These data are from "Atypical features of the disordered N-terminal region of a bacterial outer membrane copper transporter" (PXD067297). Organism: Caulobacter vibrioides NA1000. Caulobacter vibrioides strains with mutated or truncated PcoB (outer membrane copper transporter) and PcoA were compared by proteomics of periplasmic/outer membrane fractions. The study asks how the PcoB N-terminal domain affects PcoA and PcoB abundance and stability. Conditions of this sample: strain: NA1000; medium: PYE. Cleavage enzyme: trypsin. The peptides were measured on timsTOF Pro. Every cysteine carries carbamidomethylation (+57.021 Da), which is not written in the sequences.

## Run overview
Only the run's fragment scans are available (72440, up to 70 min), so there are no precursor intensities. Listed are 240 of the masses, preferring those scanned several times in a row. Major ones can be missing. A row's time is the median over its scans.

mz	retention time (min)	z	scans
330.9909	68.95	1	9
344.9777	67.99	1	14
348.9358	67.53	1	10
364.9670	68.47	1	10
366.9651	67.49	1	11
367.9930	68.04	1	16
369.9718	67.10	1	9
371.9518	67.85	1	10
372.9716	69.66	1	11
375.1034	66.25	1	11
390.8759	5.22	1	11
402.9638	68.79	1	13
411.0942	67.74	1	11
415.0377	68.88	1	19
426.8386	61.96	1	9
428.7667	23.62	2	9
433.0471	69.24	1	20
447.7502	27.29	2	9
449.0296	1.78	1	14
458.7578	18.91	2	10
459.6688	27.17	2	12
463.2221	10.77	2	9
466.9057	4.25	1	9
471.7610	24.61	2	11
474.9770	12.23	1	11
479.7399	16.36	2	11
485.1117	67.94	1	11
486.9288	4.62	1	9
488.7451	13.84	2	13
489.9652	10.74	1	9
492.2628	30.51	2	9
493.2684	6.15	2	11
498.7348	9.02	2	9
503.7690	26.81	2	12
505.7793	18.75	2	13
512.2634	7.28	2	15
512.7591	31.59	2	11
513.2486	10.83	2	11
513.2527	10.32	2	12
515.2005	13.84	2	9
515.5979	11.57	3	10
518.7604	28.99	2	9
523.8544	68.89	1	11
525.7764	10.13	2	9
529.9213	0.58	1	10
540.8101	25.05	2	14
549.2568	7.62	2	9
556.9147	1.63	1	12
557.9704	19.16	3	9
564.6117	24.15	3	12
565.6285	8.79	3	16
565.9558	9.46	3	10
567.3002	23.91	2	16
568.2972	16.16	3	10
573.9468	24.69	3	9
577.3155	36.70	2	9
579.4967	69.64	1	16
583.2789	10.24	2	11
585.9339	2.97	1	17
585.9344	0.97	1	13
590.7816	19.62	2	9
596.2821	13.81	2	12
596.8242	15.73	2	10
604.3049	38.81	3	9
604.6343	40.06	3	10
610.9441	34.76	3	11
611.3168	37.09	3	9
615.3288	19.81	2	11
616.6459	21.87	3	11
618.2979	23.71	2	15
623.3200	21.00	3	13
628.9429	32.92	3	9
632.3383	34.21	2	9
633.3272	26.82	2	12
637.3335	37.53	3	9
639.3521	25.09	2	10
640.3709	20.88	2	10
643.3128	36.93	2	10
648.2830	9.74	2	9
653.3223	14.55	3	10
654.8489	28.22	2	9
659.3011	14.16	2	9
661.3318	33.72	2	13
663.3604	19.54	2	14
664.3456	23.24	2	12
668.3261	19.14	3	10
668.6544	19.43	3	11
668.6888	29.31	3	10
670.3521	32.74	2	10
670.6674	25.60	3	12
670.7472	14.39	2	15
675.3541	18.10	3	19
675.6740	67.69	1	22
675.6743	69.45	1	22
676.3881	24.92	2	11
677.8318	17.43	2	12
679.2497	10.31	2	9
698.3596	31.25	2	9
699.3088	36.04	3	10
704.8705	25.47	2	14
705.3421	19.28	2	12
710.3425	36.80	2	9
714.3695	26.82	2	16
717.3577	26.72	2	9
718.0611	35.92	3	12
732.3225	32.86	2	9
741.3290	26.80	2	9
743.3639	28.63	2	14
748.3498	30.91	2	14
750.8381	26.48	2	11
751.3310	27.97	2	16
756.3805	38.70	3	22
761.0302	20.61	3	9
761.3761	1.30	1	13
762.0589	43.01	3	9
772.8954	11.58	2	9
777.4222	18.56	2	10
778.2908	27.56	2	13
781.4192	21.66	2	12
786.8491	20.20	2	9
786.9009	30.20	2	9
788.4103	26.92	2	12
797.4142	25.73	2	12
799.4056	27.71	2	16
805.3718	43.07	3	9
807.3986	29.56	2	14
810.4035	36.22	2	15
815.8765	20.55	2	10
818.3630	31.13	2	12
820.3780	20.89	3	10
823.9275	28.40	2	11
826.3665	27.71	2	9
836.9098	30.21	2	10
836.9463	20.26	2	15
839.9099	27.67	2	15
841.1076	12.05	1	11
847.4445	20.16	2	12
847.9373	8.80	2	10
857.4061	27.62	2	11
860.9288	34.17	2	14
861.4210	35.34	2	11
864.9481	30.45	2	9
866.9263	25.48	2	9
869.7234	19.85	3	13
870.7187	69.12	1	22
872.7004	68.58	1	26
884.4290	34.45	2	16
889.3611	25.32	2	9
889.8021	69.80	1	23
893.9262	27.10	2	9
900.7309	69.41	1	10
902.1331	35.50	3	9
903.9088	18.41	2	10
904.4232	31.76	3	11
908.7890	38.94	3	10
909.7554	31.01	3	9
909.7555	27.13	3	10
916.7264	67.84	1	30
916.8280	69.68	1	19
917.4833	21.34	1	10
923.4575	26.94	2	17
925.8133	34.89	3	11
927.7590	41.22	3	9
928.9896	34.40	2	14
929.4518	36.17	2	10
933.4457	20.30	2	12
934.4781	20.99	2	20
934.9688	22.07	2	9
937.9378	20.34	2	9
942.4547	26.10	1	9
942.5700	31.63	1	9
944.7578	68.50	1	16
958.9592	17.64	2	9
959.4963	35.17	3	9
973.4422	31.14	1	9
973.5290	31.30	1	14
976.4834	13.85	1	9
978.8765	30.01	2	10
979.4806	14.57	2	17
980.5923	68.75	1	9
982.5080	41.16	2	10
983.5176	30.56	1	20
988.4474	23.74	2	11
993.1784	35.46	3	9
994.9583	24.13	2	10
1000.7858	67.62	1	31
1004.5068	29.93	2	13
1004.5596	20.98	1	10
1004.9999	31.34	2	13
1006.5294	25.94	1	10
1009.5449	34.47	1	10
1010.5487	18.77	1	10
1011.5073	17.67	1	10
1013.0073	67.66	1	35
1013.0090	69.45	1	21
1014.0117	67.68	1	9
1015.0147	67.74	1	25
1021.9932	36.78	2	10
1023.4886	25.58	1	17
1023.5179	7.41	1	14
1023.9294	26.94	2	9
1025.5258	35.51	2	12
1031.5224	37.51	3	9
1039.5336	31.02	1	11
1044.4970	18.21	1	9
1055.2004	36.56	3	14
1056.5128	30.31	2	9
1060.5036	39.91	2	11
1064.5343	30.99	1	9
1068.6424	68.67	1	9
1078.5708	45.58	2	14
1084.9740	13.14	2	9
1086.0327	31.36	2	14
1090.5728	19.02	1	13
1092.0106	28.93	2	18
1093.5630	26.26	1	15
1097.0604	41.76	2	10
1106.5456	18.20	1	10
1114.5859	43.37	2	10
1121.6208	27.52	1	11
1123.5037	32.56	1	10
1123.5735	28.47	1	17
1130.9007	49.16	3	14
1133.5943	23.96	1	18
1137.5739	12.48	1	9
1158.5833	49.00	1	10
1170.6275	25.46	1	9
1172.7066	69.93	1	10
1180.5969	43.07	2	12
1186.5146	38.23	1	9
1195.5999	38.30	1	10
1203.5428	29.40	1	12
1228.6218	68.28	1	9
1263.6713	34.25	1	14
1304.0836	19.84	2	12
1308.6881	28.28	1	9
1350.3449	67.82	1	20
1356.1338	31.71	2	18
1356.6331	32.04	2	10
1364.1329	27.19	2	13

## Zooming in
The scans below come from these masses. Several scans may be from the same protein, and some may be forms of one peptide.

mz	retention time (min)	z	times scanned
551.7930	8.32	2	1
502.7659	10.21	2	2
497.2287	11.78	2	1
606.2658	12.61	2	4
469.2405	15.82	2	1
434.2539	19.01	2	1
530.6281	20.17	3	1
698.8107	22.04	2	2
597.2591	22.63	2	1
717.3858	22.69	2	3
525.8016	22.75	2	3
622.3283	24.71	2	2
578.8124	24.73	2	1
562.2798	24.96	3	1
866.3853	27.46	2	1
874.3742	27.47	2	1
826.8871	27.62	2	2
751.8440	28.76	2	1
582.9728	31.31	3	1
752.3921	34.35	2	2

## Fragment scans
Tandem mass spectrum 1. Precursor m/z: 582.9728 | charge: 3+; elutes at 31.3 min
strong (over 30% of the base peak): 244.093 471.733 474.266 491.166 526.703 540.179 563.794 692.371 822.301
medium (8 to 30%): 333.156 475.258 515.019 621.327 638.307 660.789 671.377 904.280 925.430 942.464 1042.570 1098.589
Fragment ions:
474.266,y5
621.327,y6
692.371,y7
942.464,b8
471.733,b8(2+)
563.794,b10(2+)
925.430,b8-NH3
244.093,internal DQ
Best hit: SRVDQLNEIAFAAGQK, 90%
Protein: Polar localization protein TipN (tipN, A0A0H3C899)

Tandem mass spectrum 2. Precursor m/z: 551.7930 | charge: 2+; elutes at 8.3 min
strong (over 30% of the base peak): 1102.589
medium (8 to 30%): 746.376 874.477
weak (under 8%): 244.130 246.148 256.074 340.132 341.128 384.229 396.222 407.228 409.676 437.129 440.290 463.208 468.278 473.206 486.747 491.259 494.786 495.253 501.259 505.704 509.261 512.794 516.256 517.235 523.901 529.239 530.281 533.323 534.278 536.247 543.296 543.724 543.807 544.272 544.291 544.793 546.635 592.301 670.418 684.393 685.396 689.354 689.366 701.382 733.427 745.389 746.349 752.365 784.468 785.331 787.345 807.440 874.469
Fragment ions:
491.259,y4
592.301,y5
689.354,y6
746.376,y7
874.477,y8
495.253,y9(2+)
486.747,y9-NH3(2+)
396.222,b4-H2O
1102.589,prec
Best hit: LDKGPTSQTR, 99%
Protein: DNA 3'-5' helicase (uvrD, A0A0H3C7U0)

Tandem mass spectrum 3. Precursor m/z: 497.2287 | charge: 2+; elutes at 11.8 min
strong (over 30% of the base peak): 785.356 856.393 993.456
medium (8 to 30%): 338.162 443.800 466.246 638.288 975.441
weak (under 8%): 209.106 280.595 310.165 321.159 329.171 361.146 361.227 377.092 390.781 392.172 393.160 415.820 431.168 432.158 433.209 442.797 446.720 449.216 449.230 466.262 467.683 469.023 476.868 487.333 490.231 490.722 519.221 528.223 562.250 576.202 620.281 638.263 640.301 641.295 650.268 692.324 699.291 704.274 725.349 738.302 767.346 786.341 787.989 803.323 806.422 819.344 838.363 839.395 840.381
Fragment ions:
466.246,y3
638.288,y5
785.356,y6
856.393,y7
209.106,b2
528.223,b5
819.344,b7
321.159,y2-NH3
449.216,y3-NH3
620.281,y5-H2O
767.346,y6-H2O
338.162,b3-H2O
638.263,b6-H2O
993.456,prec
Best hit: HAFGDQYR, 99%
Protein: Isocitrate dehydrogenase [NADP] (CCNA_02607, A0A0H3C9I5)

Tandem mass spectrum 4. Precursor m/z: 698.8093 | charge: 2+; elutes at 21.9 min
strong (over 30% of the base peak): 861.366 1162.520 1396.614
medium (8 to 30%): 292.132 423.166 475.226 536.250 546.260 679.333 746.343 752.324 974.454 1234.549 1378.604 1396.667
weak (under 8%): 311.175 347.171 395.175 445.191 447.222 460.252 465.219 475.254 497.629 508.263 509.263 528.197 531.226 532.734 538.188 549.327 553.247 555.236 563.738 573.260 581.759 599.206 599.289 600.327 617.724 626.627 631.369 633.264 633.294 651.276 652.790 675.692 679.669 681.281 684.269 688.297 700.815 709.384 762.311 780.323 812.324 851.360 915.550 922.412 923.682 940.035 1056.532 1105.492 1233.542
Fragment ions:
475.226,y4
546.260,y5
746.343,y7
861.366,y8
974.454,y9
1105.492,y10
553.247,y10(2+)
1162.520,y11
581.759,y11(2+)
1233.542,y12
292.132,b3
423.166,b4
536.250,b5
651.276,b6
780.323,b7
851.360,b8
922.412,b9
599.289,y6-H2O
633.264,b6-H2O
762.311,b7-H2O
395.175,a4
752.324,a7
1396.614,prec
Best hit: YAGMIDEAAGQDR, 99%
Protein: Polar localization protein TipN (tipN, A0A0H3C899)

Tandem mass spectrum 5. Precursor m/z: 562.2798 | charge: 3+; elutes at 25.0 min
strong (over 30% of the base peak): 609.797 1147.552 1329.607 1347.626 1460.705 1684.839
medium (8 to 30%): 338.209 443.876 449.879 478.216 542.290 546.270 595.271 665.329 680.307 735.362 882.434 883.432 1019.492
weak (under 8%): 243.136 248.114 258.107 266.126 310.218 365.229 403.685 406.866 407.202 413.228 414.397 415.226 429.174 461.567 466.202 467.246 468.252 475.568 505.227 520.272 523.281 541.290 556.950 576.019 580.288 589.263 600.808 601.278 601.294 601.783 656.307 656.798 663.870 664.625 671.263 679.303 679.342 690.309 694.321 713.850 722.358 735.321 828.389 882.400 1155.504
Fragment ions:
413.228,y3
541.290,y4
735.362,y6
882.434,y7
1019.492,y8
1147.552,y10
609.797,y11(2+)
1347.626,y12
449.879,y12(3+)
1460.705,y13
338.209,b3
467.246,b4
523.281,y4-H2O
601.278,y11-NH3(2+)
1329.607,y12-H2O
722.358,y13-NH3(2+)
520.272,b5-H2O
310.218,a3
1684.839,prec
243.136,internal LE
258.107,internal EAG
266.126,internal HQ
Best hit: (pyro)-QLLEAGAHFGHQTHR, 99%
Protein: Small ribosomal subunit protein uS2 (rpsB, B8GWS3)

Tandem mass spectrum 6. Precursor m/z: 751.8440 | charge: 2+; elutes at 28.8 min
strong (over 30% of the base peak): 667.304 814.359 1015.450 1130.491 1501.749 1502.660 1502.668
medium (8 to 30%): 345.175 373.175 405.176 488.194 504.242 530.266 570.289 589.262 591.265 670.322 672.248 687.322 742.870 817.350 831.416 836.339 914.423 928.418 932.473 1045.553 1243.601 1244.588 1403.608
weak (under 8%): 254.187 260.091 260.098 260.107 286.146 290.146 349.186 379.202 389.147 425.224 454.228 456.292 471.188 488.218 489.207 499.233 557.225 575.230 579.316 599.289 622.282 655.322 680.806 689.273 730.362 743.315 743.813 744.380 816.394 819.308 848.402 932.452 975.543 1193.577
Fragment ions:
599.289,y5
914.423,y8
1130.491,y10
1243.601,y11
1403.608,y12
260.107,b2
488.218,b4
589.262,b5
499.233,y9-H2O(2+)
670.322,b6-H2O
Best hit: VCIDTVESGFM(ox)TK, 35%; alternatively VCIDTVESGYMTK, 35%

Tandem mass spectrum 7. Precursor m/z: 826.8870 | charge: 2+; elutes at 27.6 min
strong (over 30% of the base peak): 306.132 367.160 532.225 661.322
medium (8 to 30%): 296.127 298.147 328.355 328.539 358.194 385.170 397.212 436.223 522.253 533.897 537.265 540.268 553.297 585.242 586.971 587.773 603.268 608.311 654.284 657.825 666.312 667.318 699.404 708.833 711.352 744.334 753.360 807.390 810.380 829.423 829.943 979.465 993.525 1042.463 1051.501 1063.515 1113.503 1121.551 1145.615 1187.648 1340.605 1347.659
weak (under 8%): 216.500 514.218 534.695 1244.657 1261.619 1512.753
Fragment ions:
306.132,y3
532.225,y5
603.268,y6
1042.463,y11
1113.503,y12
540.268,b5
979.465,b10
1121.551,b12
1347.659,b14
514.218,y5-H2O
585.242,y6-H2O
522.253,b5-H2O
385.170,internal APES
537.265,internal PEAPAA
Best hit: ELAPEAPAAEAAPESAE, 85%
Protein: Small ribosomal subunit protein uS2 (rpsB, B8GWS3)

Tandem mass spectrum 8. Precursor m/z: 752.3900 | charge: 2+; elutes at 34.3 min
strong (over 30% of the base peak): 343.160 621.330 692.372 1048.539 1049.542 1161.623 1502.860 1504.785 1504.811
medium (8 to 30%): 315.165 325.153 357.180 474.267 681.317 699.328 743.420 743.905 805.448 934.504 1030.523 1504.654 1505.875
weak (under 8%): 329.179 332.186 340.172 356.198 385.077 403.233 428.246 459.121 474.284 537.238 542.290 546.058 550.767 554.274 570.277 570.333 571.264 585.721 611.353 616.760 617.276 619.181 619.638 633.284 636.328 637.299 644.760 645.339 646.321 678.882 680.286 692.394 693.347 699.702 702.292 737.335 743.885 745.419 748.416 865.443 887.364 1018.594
Relative to scan 1, this peptide measures about 243.13 Da lighter. Recurring here: that scan's y5, y6 and y7. Moved by the same mass: that scan's b8 to 699.328 (b6 here).
Fragment ions:
403.233,y4
474.267,y5
621.330,y6
692.372,y7
805.448,y8
934.504,y9
1048.539,y10
1161.623,y11
645.339,y12(2+)
343.160,b3
570.277,b5
699.328,b6
1030.523,b9
325.153,b3-H2O
681.317,b6-H2O
865.443,b8-H2O
315.165,a3
542.290,a5
743.885,prec-NH3(2+)
1049.542,y10+i
Best hit: VDQLNEIAFAAGQK, 99%
Protein: Polar localization protein TipN (tipN, A0A0H3C899)

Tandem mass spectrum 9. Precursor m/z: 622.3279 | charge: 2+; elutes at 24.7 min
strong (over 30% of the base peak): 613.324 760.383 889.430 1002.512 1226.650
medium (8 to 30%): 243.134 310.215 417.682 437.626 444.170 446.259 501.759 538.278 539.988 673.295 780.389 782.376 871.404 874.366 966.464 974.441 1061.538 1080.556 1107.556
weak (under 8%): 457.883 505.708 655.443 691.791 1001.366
Fragment ions:
446.259,y4
760.383,y7
889.430,y8
1002.512,y9
501.759,y9(2+)
780.389,b7-H2O
613.324,prec-H2O(2+)
243.134,internal IE
444.170,internal EAEN
Best hit: QLIEAENIDAK, 90%
Protein: DNA 3'-5' helicase (uvrD, A0A0H3C7U0)

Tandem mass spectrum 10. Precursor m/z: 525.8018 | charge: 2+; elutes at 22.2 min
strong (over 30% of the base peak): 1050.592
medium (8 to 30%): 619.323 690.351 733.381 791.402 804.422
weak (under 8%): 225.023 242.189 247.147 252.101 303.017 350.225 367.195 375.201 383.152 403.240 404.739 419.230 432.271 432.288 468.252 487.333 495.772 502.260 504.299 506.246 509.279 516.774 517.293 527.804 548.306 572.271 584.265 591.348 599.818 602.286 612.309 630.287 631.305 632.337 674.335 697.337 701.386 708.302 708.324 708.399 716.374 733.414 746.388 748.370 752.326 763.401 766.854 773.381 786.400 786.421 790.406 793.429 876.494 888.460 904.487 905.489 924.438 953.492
Fragment ions:
432.288,y4
504.299,b4
619.323,b5
690.351,b6
791.402,b7
904.487,b8
242.189,y2-H2O
763.401,y7-H2O
876.494,y8-H2O
602.286,b5-NH3
773.381,b7-H2O
517.293,prec-NH3(2+)
1050.592,prec
Best hit: RLFSDATLK, 65%
Protein: Polar localization protein TipN (tipN, A0A0H3C899), if the peptide is right
Probably co-isolated: VFATTQLDR/2 at m/z 525.78, with b4 419.230, y5 632.337, y6 733.381, y7 804.422

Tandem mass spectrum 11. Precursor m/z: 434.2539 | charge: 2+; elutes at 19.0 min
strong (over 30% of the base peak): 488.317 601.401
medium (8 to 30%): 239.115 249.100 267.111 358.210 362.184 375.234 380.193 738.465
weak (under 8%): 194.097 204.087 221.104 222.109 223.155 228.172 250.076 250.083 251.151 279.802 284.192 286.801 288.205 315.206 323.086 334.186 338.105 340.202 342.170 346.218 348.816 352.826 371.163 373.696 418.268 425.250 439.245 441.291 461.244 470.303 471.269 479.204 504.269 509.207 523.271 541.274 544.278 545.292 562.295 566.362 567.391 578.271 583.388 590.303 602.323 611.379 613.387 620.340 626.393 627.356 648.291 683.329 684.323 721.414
Fragment ions:
288.205,y2
375.234,y3
488.317,y4
601.401,y5
738.465,y6
267.111,b2
380.193,b3
358.210,y3-NH3
470.303,y4-H2O
583.388,y5-H2O
249.100,b2-H2O
362.184,b3-H2O
562.295,b5-H2O
239.115,a2
425.250,prec-H2O(2+)
223.155,internal HI-CO
251.151,internal HI
Best hit: EHIISLR, 99%
Protein: Polar localization protein TipN (tipN, A0A0H3C899)

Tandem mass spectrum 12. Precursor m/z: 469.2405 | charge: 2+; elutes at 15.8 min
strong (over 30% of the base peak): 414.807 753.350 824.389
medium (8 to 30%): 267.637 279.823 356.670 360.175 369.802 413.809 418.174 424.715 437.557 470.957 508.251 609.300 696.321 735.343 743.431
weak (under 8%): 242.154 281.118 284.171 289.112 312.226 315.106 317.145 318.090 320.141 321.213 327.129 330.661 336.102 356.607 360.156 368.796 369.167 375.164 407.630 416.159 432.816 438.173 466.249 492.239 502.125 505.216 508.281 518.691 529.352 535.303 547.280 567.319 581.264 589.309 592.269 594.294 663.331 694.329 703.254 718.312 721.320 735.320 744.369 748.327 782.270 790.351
Fragment ions:
508.251,y4
609.300,y5
696.321,y6
753.350,y7
824.389,y8
242.154,b3
592.269,y5-NH3
735.343,y7-H2O
317.145,internal AGST
Best hit: LAGSTFEGR, 99%
Protein: tRNA 5-methylaminomethyl-2-thiouridine biosynthesis bifunctional protein MnmC (mnmC, Q9AA58)

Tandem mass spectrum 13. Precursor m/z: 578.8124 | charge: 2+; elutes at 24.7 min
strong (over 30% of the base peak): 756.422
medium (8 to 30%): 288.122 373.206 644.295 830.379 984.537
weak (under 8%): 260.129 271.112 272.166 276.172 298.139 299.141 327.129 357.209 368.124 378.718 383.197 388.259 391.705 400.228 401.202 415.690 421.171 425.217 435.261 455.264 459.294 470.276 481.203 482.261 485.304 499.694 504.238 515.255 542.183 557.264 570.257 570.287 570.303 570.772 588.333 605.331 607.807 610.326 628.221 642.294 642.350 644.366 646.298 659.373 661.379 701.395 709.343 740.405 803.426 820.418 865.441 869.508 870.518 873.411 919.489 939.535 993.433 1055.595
Fragment ions:
388.259,y3
459.294,y4
588.333,y5
659.373,y6
756.422,y7
378.718,y7(2+)
869.508,y8
435.261,y8(2+)
984.537,y9
288.122,b3
401.202,b4
642.350,y6-NH3
383.197,b4-H2O
260.129,a3
373.206,a4
570.303,prec-NH3(2+)
298.139,internal PAE
482.261,internal PAEAL
Best hit: TADLPAEALQK, 99%
Protein: Polar localization protein TipN (tipN, A0A0H3C899)

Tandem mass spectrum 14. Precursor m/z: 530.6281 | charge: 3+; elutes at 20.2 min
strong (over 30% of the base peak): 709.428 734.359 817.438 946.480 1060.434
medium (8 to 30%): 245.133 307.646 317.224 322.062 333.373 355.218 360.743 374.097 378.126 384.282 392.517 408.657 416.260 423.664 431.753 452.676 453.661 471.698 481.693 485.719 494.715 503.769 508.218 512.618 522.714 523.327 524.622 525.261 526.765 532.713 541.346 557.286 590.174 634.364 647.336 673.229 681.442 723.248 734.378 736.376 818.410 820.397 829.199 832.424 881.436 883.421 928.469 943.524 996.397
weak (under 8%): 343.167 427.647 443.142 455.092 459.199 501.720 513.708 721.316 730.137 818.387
Fragment ions:
647.336,y6
734.359,y7
881.436,y8
525.261,y10(2+)
541.346,b5
709.428,b7
355.218,b7(2+)
943.524,b9
523.327,b5-H2O
524.622,prec-H2O(3+)
Best hit: RLIASPAFSAEDKGK, 90%
Protein: ATP synthase subunit delta (atpH, B8H5I3)

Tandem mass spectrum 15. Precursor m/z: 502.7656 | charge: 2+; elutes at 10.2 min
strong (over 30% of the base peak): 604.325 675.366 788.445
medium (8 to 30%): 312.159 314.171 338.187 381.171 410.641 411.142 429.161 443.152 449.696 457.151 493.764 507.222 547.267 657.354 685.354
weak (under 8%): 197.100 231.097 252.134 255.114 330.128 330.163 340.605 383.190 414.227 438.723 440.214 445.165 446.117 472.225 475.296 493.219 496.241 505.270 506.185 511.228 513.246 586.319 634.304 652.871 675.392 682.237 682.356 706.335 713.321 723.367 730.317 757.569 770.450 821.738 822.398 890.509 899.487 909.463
Fragment ions:
475.296,y4
604.325,y5
675.366,y6
338.187,y6(2+)
788.445,y7
330.163,b3
730.317,b7
586.319,y5-H2O
657.354,y6-H2O
770.450,y7-H2O
312.159,b3-H2O
383.190,b4-H2O
493.764,prec-H2O(2+)
314.171,internal LAE
330.128,internal AEE
Best hit: DTLAEEAKK, 99%
Protein: Polar localization protein TipN (tipN, A0A0H3C899)

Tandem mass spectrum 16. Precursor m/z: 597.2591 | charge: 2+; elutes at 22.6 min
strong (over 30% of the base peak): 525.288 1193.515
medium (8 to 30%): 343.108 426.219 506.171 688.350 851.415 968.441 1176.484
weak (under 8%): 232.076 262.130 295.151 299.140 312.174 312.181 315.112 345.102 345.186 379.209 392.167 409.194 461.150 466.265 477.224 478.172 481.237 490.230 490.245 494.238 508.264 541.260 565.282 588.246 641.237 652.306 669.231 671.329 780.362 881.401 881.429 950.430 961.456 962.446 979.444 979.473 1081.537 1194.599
Fragment ions:
312.181,y2
426.219,y3
525.288,y4
688.350,y5
851.415,y6
962.446,y7
232.076,b2
343.108,b3
506.171,b4
669.231,b5
295.151,y2-NH3
409.194,y3-NH3
508.264,y4-NH3
671.329,y5-NH3
315.112,a3
478.172,a4
641.237,a5
588.246,prec-H2O(2+)
1193.515,prec
Best hit: CAQ(-nh3)YYVNHR, 35%
Protein: Small ribosomal subunit protein uS2 (rpsB, B8GWS3), if the peptide is right

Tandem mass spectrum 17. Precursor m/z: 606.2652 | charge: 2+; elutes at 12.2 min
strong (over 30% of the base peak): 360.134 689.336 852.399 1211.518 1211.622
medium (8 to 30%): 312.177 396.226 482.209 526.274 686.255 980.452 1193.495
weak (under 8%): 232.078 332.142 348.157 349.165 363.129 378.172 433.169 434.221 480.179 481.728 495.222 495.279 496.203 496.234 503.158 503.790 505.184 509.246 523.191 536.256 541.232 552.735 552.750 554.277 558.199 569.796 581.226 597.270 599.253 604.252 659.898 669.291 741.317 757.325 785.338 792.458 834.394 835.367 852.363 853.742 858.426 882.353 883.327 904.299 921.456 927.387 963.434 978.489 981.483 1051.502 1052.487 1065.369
Fragment ions:
312.177,y2
526.274,y4
689.336,y5
852.399,y6
980.452,y7
1051.502,y8
232.078,b2
360.134,b3
523.191,b4
686.255,b5
785.338,b6
509.246,y4-NH3
835.367,y6-NH3
963.434,y7-NH3
505.184,b4-H2O
882.353,b7-H2O
883.327,b7-NH3
332.142,a3
597.270,prec-H2O(2+)
1211.518,prec
541.232,internal YYVN(deam)
Best hit: CAQYYVN(deam)HR, 98%
Protein: Small ribosomal subunit protein uS2 (rpsB, B8GWS3)

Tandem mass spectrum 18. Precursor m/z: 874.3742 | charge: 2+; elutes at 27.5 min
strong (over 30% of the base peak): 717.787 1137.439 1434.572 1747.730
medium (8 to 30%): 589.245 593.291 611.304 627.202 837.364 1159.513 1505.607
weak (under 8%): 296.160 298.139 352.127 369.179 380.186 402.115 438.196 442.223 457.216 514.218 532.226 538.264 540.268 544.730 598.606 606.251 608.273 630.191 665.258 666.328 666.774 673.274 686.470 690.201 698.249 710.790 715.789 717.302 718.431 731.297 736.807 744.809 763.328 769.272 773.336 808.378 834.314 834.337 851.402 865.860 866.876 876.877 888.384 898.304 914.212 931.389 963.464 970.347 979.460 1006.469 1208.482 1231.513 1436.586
Fragment ions:
627.202,y6
698.249,y7
769.272,y8
898.304,y9
1137.439,y12
1208.482,y13
1434.572,y15
1505.607,y16
540.268,b5
611.304,b6
979.460,b10
296.160,b3-H2O
593.291,b6-H2O
865.860,prec-NH3(2+)
1747.730,prec
298.139,internal APE
Best hit: ELAPEAPAAEAAPESAEG + a potassium ion in place of a proton (+37.956 Da) (site open), 40%
Protein: Small ribosomal subunit protein uS2 (rpsB, B8GWS3), if the peptide is right

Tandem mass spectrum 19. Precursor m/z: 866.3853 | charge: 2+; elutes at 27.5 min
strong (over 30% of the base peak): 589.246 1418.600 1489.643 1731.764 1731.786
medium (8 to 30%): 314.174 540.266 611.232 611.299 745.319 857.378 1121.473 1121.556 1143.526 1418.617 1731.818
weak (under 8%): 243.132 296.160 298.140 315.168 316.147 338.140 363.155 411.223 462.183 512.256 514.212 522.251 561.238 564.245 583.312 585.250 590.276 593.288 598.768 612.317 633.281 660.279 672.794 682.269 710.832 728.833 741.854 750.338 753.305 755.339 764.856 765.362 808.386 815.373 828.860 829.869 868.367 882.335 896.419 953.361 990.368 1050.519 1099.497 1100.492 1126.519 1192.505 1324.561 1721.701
Compared with scan 7, the neutral mass is about 79.00 Da heavier. The peaks in common include that scan's b5 and b12. Shifted by that mass: that scan's y5 to 611.232 (y6 here), y6 to 682.269 (y7 here), y11 to 1121.473 (y12 here), y12 to 1192.505 (y13 here).
Fragment ions:
363.155,y4
611.232,y6
682.269,y7
753.305,y8
882.335,y9
1121.473,y12
1192.505,y13
1418.600,y15
1489.643,y16
243.132,b2
314.174,b3
411.223,b4
540.266,b5
611.299,b6
1050.519,b11
1121.556,b12
296.160,b3-H2O
522.251,b5-H2O
593.288,b6-H2O
583.312,a6
857.378,prec-H2O(2+)
1731.764,prec
298.140,internal APE
Best hit: ELAPEAPAAEAAPESAEG + a sodium ion in place of a proton (+21.982 Da) (site open), 90%
Protein: Small ribosomal subunit protein uS2 (rpsB, B8GWS3)

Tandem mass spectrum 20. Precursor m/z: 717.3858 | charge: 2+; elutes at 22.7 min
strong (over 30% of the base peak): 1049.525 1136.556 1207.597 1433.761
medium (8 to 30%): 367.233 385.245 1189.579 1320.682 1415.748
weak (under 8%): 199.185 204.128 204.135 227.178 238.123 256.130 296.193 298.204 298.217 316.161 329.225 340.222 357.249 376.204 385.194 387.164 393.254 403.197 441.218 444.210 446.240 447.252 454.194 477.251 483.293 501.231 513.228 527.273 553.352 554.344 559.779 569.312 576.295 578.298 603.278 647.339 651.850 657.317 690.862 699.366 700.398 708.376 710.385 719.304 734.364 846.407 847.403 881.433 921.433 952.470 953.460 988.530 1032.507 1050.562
Compared with scan 14, this peptide measures about 156.11 Da lighter. Shared peaks include scan 14's y6, y7 and y8. Shifted by that mass: that scan's b5 to 385.245 (b4 here).
Fragment ions:
204.135,y2
447.252,y4
576.295,y5
647.339,y6
734.364,y7
881.433,y8
441.218,y8(2+)
952.470,y9
1049.525,y10
1136.556,y11
1207.597,y12
1320.682,y13
227.178,b2
298.217,b3
385.245,b4
700.398,b7
1032.507,y10-NH3
559.779,y11-H2O(2+)
1189.579,y12-H2O
651.850,y13-H2O(2+)
367.233,b4-H2O
357.249,a4
708.376,prec-H2O(2+)
1433.761,prec
256.130,internal ASP
403.197,internal SPAF
444.210,internal AEDK
603.278,internal PAFSAE
Best hit: LIASPAFSAEDKGK, 99%
Protein: ATP synthase subunit delta (atpH, B8H5I3)

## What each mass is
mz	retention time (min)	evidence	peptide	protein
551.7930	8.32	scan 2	LDKGPTSQTR	uvrD
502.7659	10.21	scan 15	DTLAEEAKK	tipN
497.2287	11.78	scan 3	HAFGDQYR	Isocitrate dehydrogenase [NADP] (A0A0H3C9I5)
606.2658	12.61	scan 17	CAQYYVN(deam)HR	rpsB
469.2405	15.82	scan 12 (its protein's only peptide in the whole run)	LAGSTFEGR	mnmC (rests on one peptide)
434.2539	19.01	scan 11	EHIISLR	tipN
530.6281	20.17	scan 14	RLIASPAFSAEDKGK	atpH
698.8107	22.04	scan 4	YAGMIDEAAGQDR	tipN
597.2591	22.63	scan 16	CAQ(-nh3)YYVNHR (only a guess)	rpsB, if the peptide is right
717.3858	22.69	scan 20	LIASPAFSAEDKGK	atpH
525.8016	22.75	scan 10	RLFSDATLK (uncertain)	tipN, if the peptide is right
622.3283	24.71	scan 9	QLIEAENIDAK	uvrD
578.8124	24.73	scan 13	TADLPAEALQK	tipN
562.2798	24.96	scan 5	(pyro)-QLLEAGAHFGHQTHR	rpsB
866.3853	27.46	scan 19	ELAPEAPAAEAAPESAEG, carrying a sodium ion in place of a proton (+21.982 Da) at an undetermined site	rpsB
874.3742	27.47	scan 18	ELAPEAPAAEAAPESAEG plus a potassium ion in place of a proton (+37.956 Da), site not determined (only a guess)	rpsB, if the peptide is right
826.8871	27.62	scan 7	ELAPEAPAAEAAPESAE	rpsB
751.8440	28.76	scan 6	VCIDTVESGFM(ox)TK (only a guess)	-
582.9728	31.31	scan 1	SRVDQLNEIAFAAGQK	tipN
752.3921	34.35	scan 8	VDQLNEIAFAAGQK	tipN

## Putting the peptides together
- Scans 1, 4, 8, 11, 13 and 15: 6 peptides of Polar localization protein TipN (tipN, A0A0H3C899). These scans cover residues 258-264, 472-480, 527-542, 601-611 and 842-854 of its 882 residues. Scan 10 may belong here too.
- Scans 2 and 9: 2 peptides of DNA 3'-5' helicase (uvrD, A0A0H3C7U0). These scans cover residues 159-169 and 532-541 of its 805 residues.
- Scans 5, 7, 17 and 19: 4 peptides of Small ribosomal subunit protein uS2 (rpsB, B8GWS3). These scans cover residues 10-24, 89-97 and 251-268 of its 268 residues. Scans 16 and 18 may belong here too.
- Scans 14 and 20: 2 peptides of ATP synthase subunit delta (atpH, B8H5I3). These scans cover residues 50-64 of its 184 residues.